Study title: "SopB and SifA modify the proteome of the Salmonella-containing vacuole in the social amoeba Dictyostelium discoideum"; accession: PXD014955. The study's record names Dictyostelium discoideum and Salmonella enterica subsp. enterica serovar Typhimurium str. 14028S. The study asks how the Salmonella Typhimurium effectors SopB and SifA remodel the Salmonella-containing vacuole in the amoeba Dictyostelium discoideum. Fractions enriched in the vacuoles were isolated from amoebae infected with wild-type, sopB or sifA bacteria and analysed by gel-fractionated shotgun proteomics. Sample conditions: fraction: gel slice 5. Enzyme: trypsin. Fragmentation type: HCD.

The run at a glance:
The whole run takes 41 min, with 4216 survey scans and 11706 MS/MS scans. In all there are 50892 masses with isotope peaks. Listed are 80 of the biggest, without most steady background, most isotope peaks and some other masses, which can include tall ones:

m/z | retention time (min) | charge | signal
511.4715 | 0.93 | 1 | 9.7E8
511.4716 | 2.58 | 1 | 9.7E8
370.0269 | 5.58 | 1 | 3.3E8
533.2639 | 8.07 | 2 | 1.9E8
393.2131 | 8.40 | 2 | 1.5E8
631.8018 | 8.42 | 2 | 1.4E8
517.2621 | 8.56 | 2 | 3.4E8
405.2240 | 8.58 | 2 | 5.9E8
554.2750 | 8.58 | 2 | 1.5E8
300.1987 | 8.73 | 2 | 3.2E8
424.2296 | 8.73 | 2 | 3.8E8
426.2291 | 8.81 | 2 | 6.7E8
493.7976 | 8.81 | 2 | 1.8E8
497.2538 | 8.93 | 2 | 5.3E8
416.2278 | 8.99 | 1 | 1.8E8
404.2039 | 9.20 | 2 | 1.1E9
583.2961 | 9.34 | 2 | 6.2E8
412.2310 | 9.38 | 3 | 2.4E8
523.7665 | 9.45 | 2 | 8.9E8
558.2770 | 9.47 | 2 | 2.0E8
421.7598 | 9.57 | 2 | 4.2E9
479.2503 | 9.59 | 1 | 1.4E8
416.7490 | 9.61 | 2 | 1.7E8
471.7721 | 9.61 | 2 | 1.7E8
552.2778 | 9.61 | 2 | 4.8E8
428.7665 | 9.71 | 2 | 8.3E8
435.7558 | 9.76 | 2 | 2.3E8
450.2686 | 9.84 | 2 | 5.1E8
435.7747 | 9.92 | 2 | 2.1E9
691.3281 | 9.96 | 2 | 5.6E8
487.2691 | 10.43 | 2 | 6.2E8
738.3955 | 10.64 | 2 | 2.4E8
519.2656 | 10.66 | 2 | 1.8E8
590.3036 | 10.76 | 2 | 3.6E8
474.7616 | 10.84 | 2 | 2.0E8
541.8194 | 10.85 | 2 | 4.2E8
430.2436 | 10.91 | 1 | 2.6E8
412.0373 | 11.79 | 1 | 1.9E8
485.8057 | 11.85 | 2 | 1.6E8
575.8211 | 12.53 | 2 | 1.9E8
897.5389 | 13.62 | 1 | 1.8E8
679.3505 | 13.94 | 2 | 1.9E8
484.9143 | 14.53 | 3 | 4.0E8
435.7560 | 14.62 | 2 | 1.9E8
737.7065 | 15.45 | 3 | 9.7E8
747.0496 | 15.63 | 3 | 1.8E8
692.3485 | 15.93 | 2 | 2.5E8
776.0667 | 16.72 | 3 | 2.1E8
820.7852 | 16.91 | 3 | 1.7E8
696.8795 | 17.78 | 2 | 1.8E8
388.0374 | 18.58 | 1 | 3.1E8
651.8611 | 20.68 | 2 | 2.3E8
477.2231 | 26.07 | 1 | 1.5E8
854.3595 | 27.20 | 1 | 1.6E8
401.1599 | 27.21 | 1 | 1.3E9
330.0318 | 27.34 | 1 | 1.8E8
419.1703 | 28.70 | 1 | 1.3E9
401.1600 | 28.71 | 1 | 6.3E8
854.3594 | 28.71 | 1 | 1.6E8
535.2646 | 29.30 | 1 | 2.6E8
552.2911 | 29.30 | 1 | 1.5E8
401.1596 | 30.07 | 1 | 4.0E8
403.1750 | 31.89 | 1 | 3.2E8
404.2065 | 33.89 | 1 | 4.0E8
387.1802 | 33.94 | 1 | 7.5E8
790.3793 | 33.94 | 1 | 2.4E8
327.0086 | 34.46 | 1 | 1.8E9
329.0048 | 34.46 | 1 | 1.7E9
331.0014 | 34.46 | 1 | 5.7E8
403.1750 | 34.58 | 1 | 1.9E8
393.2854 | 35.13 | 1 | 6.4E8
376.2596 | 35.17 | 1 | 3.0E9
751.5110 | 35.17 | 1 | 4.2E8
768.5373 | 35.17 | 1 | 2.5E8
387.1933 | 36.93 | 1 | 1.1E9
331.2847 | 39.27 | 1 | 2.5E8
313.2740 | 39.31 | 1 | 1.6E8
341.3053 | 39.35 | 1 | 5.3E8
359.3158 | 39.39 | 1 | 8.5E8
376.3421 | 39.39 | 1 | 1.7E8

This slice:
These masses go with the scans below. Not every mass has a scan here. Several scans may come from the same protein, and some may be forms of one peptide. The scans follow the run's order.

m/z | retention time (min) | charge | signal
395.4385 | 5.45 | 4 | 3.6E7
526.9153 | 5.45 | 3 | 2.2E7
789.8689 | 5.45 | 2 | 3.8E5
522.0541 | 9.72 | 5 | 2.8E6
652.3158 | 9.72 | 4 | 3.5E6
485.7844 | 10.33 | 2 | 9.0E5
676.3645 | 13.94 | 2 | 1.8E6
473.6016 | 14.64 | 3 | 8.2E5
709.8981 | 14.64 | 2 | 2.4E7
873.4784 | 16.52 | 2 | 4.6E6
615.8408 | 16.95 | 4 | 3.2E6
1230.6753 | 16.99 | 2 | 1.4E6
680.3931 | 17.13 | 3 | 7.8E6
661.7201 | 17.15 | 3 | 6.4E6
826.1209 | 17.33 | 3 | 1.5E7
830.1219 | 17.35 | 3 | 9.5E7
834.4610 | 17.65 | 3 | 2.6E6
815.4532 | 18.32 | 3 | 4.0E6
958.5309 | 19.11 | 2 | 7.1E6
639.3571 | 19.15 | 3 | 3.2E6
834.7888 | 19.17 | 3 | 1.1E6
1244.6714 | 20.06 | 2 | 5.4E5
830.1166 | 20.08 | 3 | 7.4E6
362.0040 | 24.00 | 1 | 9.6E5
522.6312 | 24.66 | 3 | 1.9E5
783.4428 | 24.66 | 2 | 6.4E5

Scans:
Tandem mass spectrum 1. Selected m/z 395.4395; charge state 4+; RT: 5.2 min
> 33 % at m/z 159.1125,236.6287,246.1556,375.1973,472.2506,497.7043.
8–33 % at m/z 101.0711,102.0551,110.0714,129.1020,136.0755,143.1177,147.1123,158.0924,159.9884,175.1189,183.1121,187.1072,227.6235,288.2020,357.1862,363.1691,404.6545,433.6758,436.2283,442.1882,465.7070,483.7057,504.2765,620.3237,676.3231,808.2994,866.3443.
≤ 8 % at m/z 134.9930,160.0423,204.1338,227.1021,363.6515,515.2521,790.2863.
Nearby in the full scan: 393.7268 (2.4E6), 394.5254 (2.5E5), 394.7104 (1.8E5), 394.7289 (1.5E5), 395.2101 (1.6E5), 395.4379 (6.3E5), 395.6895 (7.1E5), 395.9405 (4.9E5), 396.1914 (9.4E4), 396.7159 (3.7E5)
Peptide call: SVEM[Oxidation]HHEQLPEAR, probability 99%
Fragment assignments:
- 175.1189: y1
- 246.1556: y2
- 375.1973: y3
- 472.2506: y4
- 236.6287: y4++
- 187.1072: b2
- 866.3443: b7
- 433.6758: b7++
- 497.7043: b8++
- 158.0924: y1-NH3
- 357.1862: y3-H2O
- 227.6235: y4-H2O++
- 159.1125: a2
- 227.1021: internal PE
- 101.0711: Imm-Q
- 102.0551: Imm-E
- 110.0714: Imm-H

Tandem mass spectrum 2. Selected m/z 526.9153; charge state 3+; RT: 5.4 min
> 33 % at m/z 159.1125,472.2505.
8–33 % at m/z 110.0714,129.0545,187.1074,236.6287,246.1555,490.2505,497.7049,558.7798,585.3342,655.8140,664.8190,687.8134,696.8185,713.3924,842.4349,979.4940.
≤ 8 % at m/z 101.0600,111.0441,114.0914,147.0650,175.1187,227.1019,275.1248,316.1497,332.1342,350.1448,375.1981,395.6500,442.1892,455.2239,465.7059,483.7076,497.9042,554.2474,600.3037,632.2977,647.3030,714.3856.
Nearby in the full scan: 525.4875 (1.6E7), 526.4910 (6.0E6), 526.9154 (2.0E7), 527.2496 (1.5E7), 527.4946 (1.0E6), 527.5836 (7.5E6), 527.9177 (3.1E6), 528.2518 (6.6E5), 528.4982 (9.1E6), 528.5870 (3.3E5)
Same neutral mass as scan 1, at another charge and at about the same time. The peaks in common include that scan's b2, b8++, y1, y2, y3, y4 and y4++.
Peptide call: SVEM[Oxidation]HHEQLPEAR, probability 99%
Fragment assignments:
- 175.1187: y1
- 246.1555: y2
- 375.1981: y3
- 472.2505: y4
- 236.6287: y4++
- 585.3342: y5
- 713.3924: y6
- 842.4349: y7
- 979.4940: y8
- 490.2505: y8++
- 558.7798: y9++
- 632.2977: y10++
- 696.8185: y11++
- 497.9042: y12+++
- 187.1074: b2
- 316.1497: b3
- 497.7049: b8++
- 554.2474: b9++
- 455.2239: y4-NH3
- 664.8190: y11-CH4SO++
- 687.8134: y11-H2O++
- 159.1125: a2
- 227.1019: internal PE
- 275.1248: internal HH
- 110.0714: Imm-H

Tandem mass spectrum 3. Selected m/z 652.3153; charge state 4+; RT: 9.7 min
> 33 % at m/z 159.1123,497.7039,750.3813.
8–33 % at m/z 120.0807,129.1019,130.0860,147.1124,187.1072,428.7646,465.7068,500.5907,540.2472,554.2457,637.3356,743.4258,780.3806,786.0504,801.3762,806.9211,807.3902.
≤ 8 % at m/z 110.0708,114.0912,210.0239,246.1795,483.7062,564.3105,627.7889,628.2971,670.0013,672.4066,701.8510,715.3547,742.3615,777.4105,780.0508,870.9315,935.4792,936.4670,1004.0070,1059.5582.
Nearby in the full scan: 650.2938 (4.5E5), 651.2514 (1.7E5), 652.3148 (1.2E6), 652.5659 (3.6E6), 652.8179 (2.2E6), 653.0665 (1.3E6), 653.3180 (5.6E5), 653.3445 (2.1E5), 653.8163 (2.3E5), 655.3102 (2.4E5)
Compared with scan 1, the neutral mass is about 1027.50 Da heavier. Shared peaks include that scan's b2 and b8++. Shifted by that mass, divided by the ion's charge: that scan's y4++ to 750.3813 (y14++ here).
Peptide call: SVEM[Oxidation]HHEQLPEARPGDNVGFNVK, probability 99%
Fragment assignments:
- 147.1124: y1
- 246.1795: y2
- 564.3105: y5
- 777.4105: y7
- 637.3356: y12++
- 701.8510: y13++
- 750.3813: y14++
- 500.5907: y14+++
- 806.9211: y15++
- 935.4792: y17++
- 1004.0070: y18++
- 715.3547: y19+++
- 807.3902: y21+++
- 187.1072: b2
- 497.7039: b8++
- 554.2457: b9++
- 129.1019: y1-H2O
- 130.0860: y1-NH3
- 159.1123: a2
- 110.0708: Imm-H
- 120.0807: Imm-F

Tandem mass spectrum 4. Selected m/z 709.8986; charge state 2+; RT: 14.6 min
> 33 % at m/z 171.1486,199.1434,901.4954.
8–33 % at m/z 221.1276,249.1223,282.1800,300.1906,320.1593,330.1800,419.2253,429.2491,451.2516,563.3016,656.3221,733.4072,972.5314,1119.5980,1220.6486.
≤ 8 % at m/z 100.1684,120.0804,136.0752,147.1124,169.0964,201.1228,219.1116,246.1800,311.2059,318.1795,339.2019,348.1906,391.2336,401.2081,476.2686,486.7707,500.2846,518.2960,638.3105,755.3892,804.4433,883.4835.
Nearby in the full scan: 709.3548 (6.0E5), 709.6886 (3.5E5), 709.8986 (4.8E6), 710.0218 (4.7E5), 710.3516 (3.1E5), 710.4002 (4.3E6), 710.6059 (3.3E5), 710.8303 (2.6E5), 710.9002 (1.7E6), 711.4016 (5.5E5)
Peptide call: VVTFAPAGLSTEVK, probability 99%
Fragment assignments:
- 147.1124: y1
- 246.1800: y2
- 476.2686: y4
- 563.3016: y5
- 733.4072: y7
- 804.4433: y8
- 901.4954: y9
- 451.2516: y9++
- 972.5314: y10
- 486.7707: y10++
- 1119.5980: y11
- 1220.6486: y12
- 199.1434: b2
- 300.1906: b3
- 518.2960: b5
- 883.4835: y9-H2O
- 282.1800: b3-H2O
- 429.2491: b4-H2O
- 500.2846: b5-H2O
- 171.1486: a2
- 169.0964: internal AP
- 201.1228: internal VT
- 219.1116: internal FA
- 221.1276: internal TF-CO
- 249.1223: internal TF
- 320.1593: internal TFA
- 330.1800: internal VTF-H2O
- 339.2019: internal PAGL
- 348.1906: internal VTF
- 419.2253: internal VTFA
- 120.0804: Imm-F

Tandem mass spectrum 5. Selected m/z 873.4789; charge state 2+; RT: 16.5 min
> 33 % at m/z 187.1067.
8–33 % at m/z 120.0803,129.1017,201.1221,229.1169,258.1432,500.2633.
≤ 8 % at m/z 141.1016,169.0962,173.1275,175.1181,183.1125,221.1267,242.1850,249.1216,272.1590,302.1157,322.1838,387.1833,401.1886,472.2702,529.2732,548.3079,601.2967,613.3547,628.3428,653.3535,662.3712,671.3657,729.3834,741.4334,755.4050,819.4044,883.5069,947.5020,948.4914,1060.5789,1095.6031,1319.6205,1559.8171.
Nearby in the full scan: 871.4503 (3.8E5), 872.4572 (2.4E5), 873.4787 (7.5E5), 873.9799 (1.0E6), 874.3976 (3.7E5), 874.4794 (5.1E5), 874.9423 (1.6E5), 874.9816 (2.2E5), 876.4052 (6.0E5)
Peptide call: VETGIIKPGM[Oxidation]VVTFAPA, probability 90%
Fragment assignments:
- 187.1067: y2
- 258.1432: y3
- 229.1169: b2
- 387.1833: b4
- 500.2633: b5
- 613.3547: b6
- 741.4334: b7
- 671.3657: b13++
- 1559.8171: b15
- 169.0962: y2-H2O
- 662.3712: b13-H2O++
- 201.1221: a2
- 472.2702: a5
- 221.1267: internal TF-CO
- 242.1850: internal IK
- 249.1216: internal TF
- 272.1590: internal TGI
- 302.1157: internal PGM[Oxidation]
- 601.2967: internal PGM[Oxidation]VVT
- 120.0803: Imm-F

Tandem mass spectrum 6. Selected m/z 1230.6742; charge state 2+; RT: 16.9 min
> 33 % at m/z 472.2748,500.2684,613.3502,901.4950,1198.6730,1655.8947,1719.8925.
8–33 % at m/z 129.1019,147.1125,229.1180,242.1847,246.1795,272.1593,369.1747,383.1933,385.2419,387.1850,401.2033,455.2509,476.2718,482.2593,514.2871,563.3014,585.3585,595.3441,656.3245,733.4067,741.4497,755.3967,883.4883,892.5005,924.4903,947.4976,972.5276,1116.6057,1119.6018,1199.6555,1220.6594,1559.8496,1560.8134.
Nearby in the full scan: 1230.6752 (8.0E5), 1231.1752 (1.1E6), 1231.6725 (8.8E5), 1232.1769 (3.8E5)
Against scan 5, this peptide measures about 714.39 Da heavier. Recurring here: scan 5's b2, b4, b5, b6, b7 and b15. Shifted by that mass: scan 5's y2 to 901.4950 (y9 here), y3 to 972.5276 (y10 here).
Peptide call: VETGIIKPGM[Oxidation]VVTFAPAGLSTEVK, probability 99%
Fragment assignments:
- 147.1125: y1
- 246.1795: y2
- 476.2718: y4
- 563.3014: y5
- 733.4067: y7
- 901.4950: y9
- 972.5276: y10
- 1119.6018: y11
- 1220.6594: y12
- 1719.8925: y17
- 924.4903: y18++
- 1116.6057: y22++
- 229.1180: b2
- 387.1850: b4
- 500.2684: b5
- 613.3502: b6
- 741.4497: b7
- 1559.8496: b15
- 129.1019: y1-H2O
- 883.4883: y9-H2O
- 1655.8947: y17-CH4SO
- 892.5005: y18-CH4SO++
- 369.1747: b4-H2O
- 482.2593: b5-H2O
- 595.3441: b6-H2O
- 472.2748: a5
- 585.3585: a6
- 1198.6730: precursor-CH4SO++
- 242.1847: internal IK
- 272.1593: internal TGI
- 385.2419: internal TGII
- 401.2033: internal ETGI

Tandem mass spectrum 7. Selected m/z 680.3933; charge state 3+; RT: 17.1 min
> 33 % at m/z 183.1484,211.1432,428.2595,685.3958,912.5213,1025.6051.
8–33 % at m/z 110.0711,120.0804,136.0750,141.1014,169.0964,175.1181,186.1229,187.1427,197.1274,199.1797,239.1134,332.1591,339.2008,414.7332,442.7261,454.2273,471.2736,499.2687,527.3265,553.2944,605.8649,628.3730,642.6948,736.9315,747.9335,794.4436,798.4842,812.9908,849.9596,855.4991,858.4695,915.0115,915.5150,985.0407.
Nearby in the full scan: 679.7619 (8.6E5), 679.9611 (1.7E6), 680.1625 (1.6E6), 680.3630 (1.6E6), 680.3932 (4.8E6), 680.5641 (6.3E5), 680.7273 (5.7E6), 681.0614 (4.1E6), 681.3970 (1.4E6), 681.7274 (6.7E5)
Peptide call: IPLQDVYK[Carbamidomethyl]IGGIGTVPVGR, probability 85%
Fragment assignments:
- 175.1181: y1
- 428.2595: y4
- 527.3265: y5
- 628.3730: y6
- 685.3958: y7
- 798.4842: y8
- 855.4991: y9
- 912.5213: y10
- 1025.6051: y11
- 605.8649: y12++
- 736.9315: y14++
- 794.4436: y15++
- 858.4695: y16++
- 915.0115: y17++
- 642.6948: y18+++
- 211.1432: b2
- 849.9596: y16-NH3++
- 499.2687: b8-NH3++
- 183.1484: a2
- 197.1274: internal VP
- 339.2008: internal PLQ
- 454.2273: internal PLQD
- 553.2944: internal PLQDV
- 136.0750: Imm-Y
- 915.5150: y17++ 13C

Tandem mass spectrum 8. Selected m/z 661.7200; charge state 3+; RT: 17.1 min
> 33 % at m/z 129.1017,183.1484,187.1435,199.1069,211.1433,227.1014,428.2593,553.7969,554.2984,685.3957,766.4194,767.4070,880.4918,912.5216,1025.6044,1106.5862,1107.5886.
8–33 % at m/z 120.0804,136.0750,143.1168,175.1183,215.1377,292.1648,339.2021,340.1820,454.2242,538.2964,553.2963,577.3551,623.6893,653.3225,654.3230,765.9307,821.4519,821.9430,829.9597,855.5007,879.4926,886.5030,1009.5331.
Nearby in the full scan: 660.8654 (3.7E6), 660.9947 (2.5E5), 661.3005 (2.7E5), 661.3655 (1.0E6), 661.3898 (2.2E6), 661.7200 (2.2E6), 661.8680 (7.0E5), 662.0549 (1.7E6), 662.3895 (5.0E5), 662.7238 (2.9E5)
Peptide call: IPLQDVYKIGGIGTVPVGR as its M+1 isotope, probability 99%
Fragment assignments:
- 175.1183: y1
- 428.2593: y4
- 685.3957: y7
- 855.5007: y9
- 912.5216: y10
- 1025.6044: y11
- 577.3551: y12++
- 765.9307: y15++
- 829.9597: y16++
- 886.5030: y17++
- 623.6893: y18+++
- 211.1433: b2
- 821.4519: y16-NH3++
- 183.1484: a2
- 292.1648: internal YK
- 339.2021: internal PLQ
- 454.2242: internal PLQD
- 553.2963: internal PLQDV
- 136.0750: Imm-Y
- 554.2984: internal PLQDV 13C

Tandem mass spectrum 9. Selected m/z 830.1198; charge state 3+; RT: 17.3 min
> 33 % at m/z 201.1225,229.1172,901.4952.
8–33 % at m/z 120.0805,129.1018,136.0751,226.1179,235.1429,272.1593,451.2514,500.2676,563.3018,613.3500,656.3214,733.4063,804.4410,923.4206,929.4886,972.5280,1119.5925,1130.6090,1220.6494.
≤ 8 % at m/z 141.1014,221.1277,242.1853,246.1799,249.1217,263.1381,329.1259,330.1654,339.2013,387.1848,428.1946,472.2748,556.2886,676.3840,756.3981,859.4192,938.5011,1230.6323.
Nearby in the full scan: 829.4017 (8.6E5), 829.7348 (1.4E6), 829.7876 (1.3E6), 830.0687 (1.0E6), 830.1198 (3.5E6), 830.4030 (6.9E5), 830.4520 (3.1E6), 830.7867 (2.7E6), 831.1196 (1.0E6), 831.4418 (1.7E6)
Peptide call: VETGIIK[Formyl]PGM[Oxidation]VVTFAPAGLSTEVK, probability 45%; VETGIIKPGM[Oxidation]VVT[Formyl]FAPAGLSTEVK, probability 35%
Fragment assignments for the leading candidate:
- 246.1799: y2
- 563.3018: y5
- 676.3840: y6
- 733.4063: y7
- 804.4410: y8
- 901.4952: y9
- 451.2514: y9++
- 972.5280: y10
- 1119.5925: y11
- 1220.6494: y12
- 938.5011: y18++
- 1130.6090: y22++
- 229.1172: b2
- 330.1654: b3
- 387.1848: b4
- 500.2676: b5
- 613.3500: b6
- 129.1018: y1-H2O
- 929.4886: y18-H2O++
- 201.1225: a2
- 472.2748: a5
- 221.1277: internal TF-CO
- 226.1179: internal PAG
- 249.1217: internal TF
- 272.1593: internal TGI
- 339.2013: internal PAGL
- 120.0805: Imm-F

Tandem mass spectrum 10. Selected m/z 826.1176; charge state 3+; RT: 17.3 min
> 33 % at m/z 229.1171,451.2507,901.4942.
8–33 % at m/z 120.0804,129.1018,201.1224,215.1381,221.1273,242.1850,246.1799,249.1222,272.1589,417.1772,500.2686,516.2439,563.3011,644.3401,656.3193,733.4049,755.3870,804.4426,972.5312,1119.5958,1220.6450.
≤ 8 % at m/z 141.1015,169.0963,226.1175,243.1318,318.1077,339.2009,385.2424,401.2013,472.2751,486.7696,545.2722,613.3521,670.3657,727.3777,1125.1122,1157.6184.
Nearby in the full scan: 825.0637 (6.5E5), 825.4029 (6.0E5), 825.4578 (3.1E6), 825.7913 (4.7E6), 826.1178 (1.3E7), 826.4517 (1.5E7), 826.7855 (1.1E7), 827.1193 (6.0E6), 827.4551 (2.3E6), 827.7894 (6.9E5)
Against scan 6, this peptide measures about 16.00 Da heavier. The peaks in common include scan 6's b6, y2, y5, y7, y9, y10, y11 and y12.
Peptide call: VETGIIKP[Oxidation]GM[Oxidation]VVTFAPAGLSTEVK, probability 70%
Fragment assignments:
- 246.1799: y2
- 563.3011: y5
- 733.4049: y7
- 804.4426: y8
- 901.4942: y9
- 451.2507: y9++
- 972.5312: y10
- 486.7696: y10++
- 1119.5958: y11
- 1220.6450: y12
- 229.1171: b2
- 500.2686: b5
- 613.3521: b6
- 1157.6184: b11
- 129.1018: y1-H2O
- 670.3657: b13-H2O++
- 201.1224: a2
- 472.2751: a5
- 141.1015: internal AP-CO
- 169.0963: internal AP
- 221.1273: internal TF-CO
- 226.1175: internal PAG
- 242.1850: internal IK
- 249.1222: internal TF
- 272.1589: internal TGI
- 318.1077: internal P[Oxidation]GM[Oxidation]
- 339.2009: internal PAGL
- 385.2424: internal TGII
- 401.2013: internal ETGI
- 417.1772: internal P[Oxidation]GM[Oxidation]V
- 516.2439: internal P[Oxidation]GM[Oxidation]VV
- 120.0804: Imm-F

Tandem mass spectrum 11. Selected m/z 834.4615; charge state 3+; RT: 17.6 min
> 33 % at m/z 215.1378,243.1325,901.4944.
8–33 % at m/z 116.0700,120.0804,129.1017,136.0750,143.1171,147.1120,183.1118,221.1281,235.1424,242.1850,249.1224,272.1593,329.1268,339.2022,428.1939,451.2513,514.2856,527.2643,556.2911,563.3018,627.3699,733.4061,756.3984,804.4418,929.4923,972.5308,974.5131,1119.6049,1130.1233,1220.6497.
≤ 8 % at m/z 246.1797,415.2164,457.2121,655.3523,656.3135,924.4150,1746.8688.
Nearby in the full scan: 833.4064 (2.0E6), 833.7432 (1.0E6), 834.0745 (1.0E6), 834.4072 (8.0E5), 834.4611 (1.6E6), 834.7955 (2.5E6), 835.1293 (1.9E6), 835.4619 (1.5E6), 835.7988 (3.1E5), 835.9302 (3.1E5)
Peptide call: [Carbamidomethyl]-VETGIIKPGMVVTFAPAGLSTEVK, probability 30%; VE[Carbamidomethyl]TGIIKPGMVVTFAPAGLSTEVK, probability 5%
Fragment assignments for the leading candidate:
- 147.1120: y1
- 246.1797: y2
- 563.3018: y5
- 733.4061: y7
- 804.4418: y8
- 901.4944: y9
- 451.2513: y9++
- 972.5308: y10
- 1119.6049: y11
- 1220.6497: y12
- 129.1017: a1
- 221.1281: internal TF-CO
- 242.1850: internal IK
- 249.1224: internal TF
- 272.1593: internal TGI
- 339.2022: internal PAGL
- 120.0804: Imm-F

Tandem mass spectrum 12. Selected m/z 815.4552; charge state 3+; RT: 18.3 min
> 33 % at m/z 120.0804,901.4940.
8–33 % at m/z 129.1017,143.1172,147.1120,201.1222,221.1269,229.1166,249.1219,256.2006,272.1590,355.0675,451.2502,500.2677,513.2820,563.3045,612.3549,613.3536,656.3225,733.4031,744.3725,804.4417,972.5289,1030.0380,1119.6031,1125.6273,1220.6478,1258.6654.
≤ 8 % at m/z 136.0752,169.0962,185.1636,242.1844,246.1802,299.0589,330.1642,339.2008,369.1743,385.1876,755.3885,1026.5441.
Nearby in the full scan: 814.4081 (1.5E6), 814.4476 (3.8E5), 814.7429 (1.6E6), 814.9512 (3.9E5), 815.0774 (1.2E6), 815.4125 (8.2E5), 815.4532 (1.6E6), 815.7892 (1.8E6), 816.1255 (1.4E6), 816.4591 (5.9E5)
Relative to scan 6, this peptide measures about 15.99 Da lighter. Shared peaks include scan 6's y1, y2, y5, y7, y9, y10, y11 and y12.
Peptide call: VETGIIKPGMVVTFAPAGLSTEVK, probability 99%
Fragment assignments:
- 147.1120: y1
- 246.1802: y2
- 563.3045: y5
- 733.4031: y7
- 804.4417: y8
- 901.4940: y9
- 451.2502: y9++
- 972.5289: y10
- 1119.6031: y11
- 1220.6478: y12
- 229.1166: b2
- 330.1642: b3
- 500.2677: b5
- 613.3536: b6
- 1125.6273: b11
- 129.1017: y1-H2O
- 369.1743: b4-H2O
- 201.1222: a2
- 169.0962: internal AP
- 221.1269: internal TF-CO
- 242.1844: internal IK
- 249.1219: internal TF
- 272.1590: internal TGI
- 339.2008: internal PAGL
- 385.1876: internal PGMV
- 120.0804: Imm-F

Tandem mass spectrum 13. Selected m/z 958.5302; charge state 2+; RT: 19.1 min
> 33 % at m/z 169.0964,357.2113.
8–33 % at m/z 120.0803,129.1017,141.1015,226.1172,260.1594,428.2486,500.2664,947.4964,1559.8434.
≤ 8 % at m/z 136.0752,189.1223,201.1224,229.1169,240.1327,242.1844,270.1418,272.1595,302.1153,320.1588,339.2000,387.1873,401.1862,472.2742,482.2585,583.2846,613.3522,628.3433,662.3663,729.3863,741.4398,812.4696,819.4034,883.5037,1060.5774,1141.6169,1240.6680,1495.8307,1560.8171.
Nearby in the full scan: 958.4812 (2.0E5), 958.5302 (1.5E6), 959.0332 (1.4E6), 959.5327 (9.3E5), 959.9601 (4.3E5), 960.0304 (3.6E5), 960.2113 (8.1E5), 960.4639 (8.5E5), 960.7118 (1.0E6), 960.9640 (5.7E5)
Compared with scan 5, this peptide measures about 170.10 Da heavier. Recurring here: scan 5's b2, b4, b5, b6, b7 and b15. Shifted by that mass: scan 5's y2 to 357.2113 (y4 here), y3 to 428.2486 (y5 here).
Peptide call: VETGIIKPGM[Oxidation]VVTFAPAGL, probability 98%
Fragment assignments:
- 189.1223: y2
- 260.1594: y3
- 357.2113: y4
- 428.2486: y5
- 229.1169: b2
- 387.1873: b4
- 500.2664: b5
- 613.3522: b6
- 741.4398: b7
- 1141.6169: b11
- 1559.8434: b15
- 339.2000: y4-H2O
- 482.2585: b5-H2O
- 662.3663: b13-H2O++
- 201.1224: a2
- 472.2742: a5
- 141.1015: internal AP-CO
- 169.0964: internal AP
- 226.1172: internal PAG
- 240.1327: internal APA
- 242.1844: internal IK
- 272.1595: internal TGI
- 302.1153: internal PGM[Oxidation]
- 320.1588: internal TFA
- 401.1862: internal PGM[Oxidation]V
- 120.0803: Imm-F

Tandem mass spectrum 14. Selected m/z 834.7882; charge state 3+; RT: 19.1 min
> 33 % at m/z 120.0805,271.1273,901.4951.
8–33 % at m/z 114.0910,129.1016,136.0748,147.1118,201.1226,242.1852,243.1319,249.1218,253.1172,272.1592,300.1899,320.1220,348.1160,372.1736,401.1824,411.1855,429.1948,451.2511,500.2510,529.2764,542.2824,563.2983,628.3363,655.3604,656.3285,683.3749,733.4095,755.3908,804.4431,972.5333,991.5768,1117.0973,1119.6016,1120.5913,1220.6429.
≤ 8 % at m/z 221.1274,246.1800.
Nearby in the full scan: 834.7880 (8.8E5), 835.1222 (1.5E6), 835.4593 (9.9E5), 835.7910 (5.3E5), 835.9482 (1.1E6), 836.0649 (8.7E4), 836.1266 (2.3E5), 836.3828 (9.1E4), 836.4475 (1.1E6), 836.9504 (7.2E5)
Against scan 6, this peptide measures about 42.01 Da heavier. The peaks in common include scan 6's y1, y2, y5, y7, y9, y10, y11 and y12. Shifted by that mass: that scan's b2 to 271.1273, b4 to 429.1948, b5 to 542.2824, b6 to 655.3604.
Peptide call: [Acetyl]-VETGIIKPGM[Oxidation]VVTFAPAGLSTEVK, probability 90%
Fragment assignments:
- 147.1118: y1
- 246.1800: y2
- 563.2983: y5
- 733.4095: y7
- 804.4431: y8
- 901.4951: y9
- 451.2511: y9++
- 972.5333: y10
- 1119.6016: y11
- 1220.6429: y12
- 271.1273: b2
- 372.1736: b3
- 429.1948: b4
- 542.2824: b5
- 655.3604: b6
- 129.1016: y1-H2O
- 253.1172: b2-H2O
- 411.1855: b4-H2O
- 683.3749: b13-H2O++
- 1120.5913: b22-NH3++
- 114.0910: a1
- 243.1319: a2
- 201.1226: internal VT
- 221.1274: internal TF-CO
- 242.1852: internal IK
- 249.1218: internal TF
- 272.1592: internal TGI
- 300.1899: internal VVT
- 401.1824: internal PGM[Oxidation]V
- 500.2510: internal PGM[Oxidation]VV
- 120.0805: Imm-F

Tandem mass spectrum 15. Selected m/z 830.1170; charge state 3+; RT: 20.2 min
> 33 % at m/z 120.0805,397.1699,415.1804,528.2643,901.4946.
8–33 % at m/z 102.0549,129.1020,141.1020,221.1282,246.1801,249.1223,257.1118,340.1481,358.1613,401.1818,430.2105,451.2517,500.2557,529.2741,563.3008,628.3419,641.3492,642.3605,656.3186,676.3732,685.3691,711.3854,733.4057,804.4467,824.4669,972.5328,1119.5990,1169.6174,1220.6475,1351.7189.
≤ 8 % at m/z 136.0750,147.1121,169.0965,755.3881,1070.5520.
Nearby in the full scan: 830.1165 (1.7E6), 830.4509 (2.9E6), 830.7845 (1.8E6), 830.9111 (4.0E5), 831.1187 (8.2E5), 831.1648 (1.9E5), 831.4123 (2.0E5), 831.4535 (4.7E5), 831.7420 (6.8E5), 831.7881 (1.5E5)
Relative to scan 6, the neutral mass is about 28.00 Da heavier. Shared peaks include that scan's y1, y2, y5, y7, y9, y10, y11 and y12. Moved by the same mass: that scan's b2 to 257.1118, b4 to 415.1804, b5 to 528.2643, b6 to 641.3492.
Peptide call: [Formyl]-VETGIIKPGM[Oxidation]VVTFAPAGLSTEVK, probability 85%
Fragment assignments:
- 147.1121: y1
- 246.1801: y2
- 563.3008: y5
- 733.4057: y7
- 804.4467: y8
- 901.4946: y9
- 451.2517: y9++
- 972.5328: y10
- 1119.5990: y11
- 1220.6475: y12
- 257.1118: b2
- 358.1613: b3
- 415.1804: b4
- 528.2643: b5
- 641.3492: b6
- 1070.5520: b10
- 1169.6174: b11
- 685.3691: b13++
- 129.1020: y1-H2O
- 340.1481: b3-H2O
- 397.1699: b4-H2O
- 1351.7189: b13-H2O
- 141.1020: internal AP-CO
- 169.0965: internal AP
- 221.1282: internal TF-CO
- 249.1223: internal TF
- 401.1818: internal PGM[Oxidation]V
- 430.2105: internal KPGM[Oxidation]
- 102.0549: Imm-E
- 120.0805: Imm-F

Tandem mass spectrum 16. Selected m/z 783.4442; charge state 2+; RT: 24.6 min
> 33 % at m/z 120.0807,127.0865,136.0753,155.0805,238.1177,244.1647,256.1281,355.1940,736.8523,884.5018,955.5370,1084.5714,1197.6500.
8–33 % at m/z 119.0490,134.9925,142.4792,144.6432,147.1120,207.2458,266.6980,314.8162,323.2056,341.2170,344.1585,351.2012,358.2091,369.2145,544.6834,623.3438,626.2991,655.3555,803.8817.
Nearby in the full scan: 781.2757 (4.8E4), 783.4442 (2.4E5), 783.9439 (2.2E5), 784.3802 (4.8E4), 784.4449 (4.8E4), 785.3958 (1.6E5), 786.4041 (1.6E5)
Peptide call: GPTLLEALDAIVEPK, probability 99%
Fragment assignments:
- 147.1120: y1
- 244.1647: y2
- 884.5018: y8
- 955.5370: y9
- 1084.5714: y10
- 1197.6500: y11
- 155.0805: b2
- 256.1281: b3
- 369.2145: b4
- 355.1940: y3-H2O
- 238.1177: b3-H2O
- 351.2012: b4-H2O
- 127.0865: a2
- 341.2170: a4

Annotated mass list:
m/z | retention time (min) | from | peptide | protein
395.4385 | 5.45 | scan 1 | SVEM[Oxidation]HHEQLPEAR | eef1a1
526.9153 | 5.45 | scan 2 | SVEM[Oxidation]HHEQLPEAR | eef1a1
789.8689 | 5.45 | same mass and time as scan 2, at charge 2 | SVEM[Oxidation]HHEQLPEAR | eef1a1
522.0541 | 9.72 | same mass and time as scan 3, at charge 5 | SVEM[Oxidation]HHEQLPEARPGDNVGFNVK | eef1a1
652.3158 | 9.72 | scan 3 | SVEM[Oxidation]HHEQLPEARPGDNVGFNVK | eef1a1
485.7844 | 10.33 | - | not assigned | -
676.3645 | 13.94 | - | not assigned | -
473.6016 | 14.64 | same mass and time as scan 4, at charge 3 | VVTFAPAGLSTEVK | eef1a1
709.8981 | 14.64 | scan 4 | VVTFAPAGLSTEVK | eef1a1
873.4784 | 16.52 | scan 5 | VETGIIKPGM[Oxidation]VVTFAPA | eef1a1
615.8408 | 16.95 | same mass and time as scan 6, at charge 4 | VETGIIKPGM[Oxidation]VVTFAPAGLSTEVK | eef1a1
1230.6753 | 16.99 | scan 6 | VETGIIKPGM[Oxidation]VVTFAPAGLSTEVK | eef1a1
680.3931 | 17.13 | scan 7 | IPLQDVYK[Carbamidomethyl]IGGIGTVPVGR | eef1a1
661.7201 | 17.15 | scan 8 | IPLQDVYKIGGIGTVPVGR as its M+1 isotope | eef1a1
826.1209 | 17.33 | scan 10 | VETGIIKP[Oxidation]GM[Oxidation]VVTFAPAGLSTEVK (uncertain) | eef1a1, if the peptide is right
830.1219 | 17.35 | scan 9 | VETGIIK[Formyl]PGM[Oxidation]VVTFAPAGLSTEVK (only a guess) | eef1a1, if the peptide is right
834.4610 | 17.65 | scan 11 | [Carbamidomethyl]-VETGIIKPGMVVTFAPAGLSTEVK (only a guess) | eef1a1, if the peptide is right
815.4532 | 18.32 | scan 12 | VETGIIKPGMVVTFAPAGLSTEVK | eef1a1
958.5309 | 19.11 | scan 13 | VETGIIKPGM[Oxidation]VVTFAPAGL | eef1a1
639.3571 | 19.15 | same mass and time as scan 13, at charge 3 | VETGIIKPGM[Oxidation]VVTFAPAGL | eef1a1
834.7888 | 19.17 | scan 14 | [Acetyl]-VETGIIKPGM[Oxidation]VVTFAPAGLSTEVK | eef1a1
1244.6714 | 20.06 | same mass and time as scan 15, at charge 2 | [Formyl]-VETGIIKPGM[Oxidation]VVTFAPAGLSTEVK | eef1a1
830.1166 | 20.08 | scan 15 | [Formyl]-VETGIIKPGM[Oxidation]VVTFAPAGLSTEVK | eef1a1
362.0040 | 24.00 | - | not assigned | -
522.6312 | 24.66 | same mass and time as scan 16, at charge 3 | GPTLLEALDAIVEPK | eef1a1
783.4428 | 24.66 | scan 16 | GPTLLEALDAIVEPK | eef1a1

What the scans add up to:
- Scans 1, 2, 3, 4, 5, 6, 7, 8, 12, 13, 14, 15 and 16: 8 peptides of Elongation factor 1-alpha (eef1a1, P0CT31). These scans cover residues 213-227 and 236-301 of its 453 residues. Scans 9, 10 and 11 may belong here too.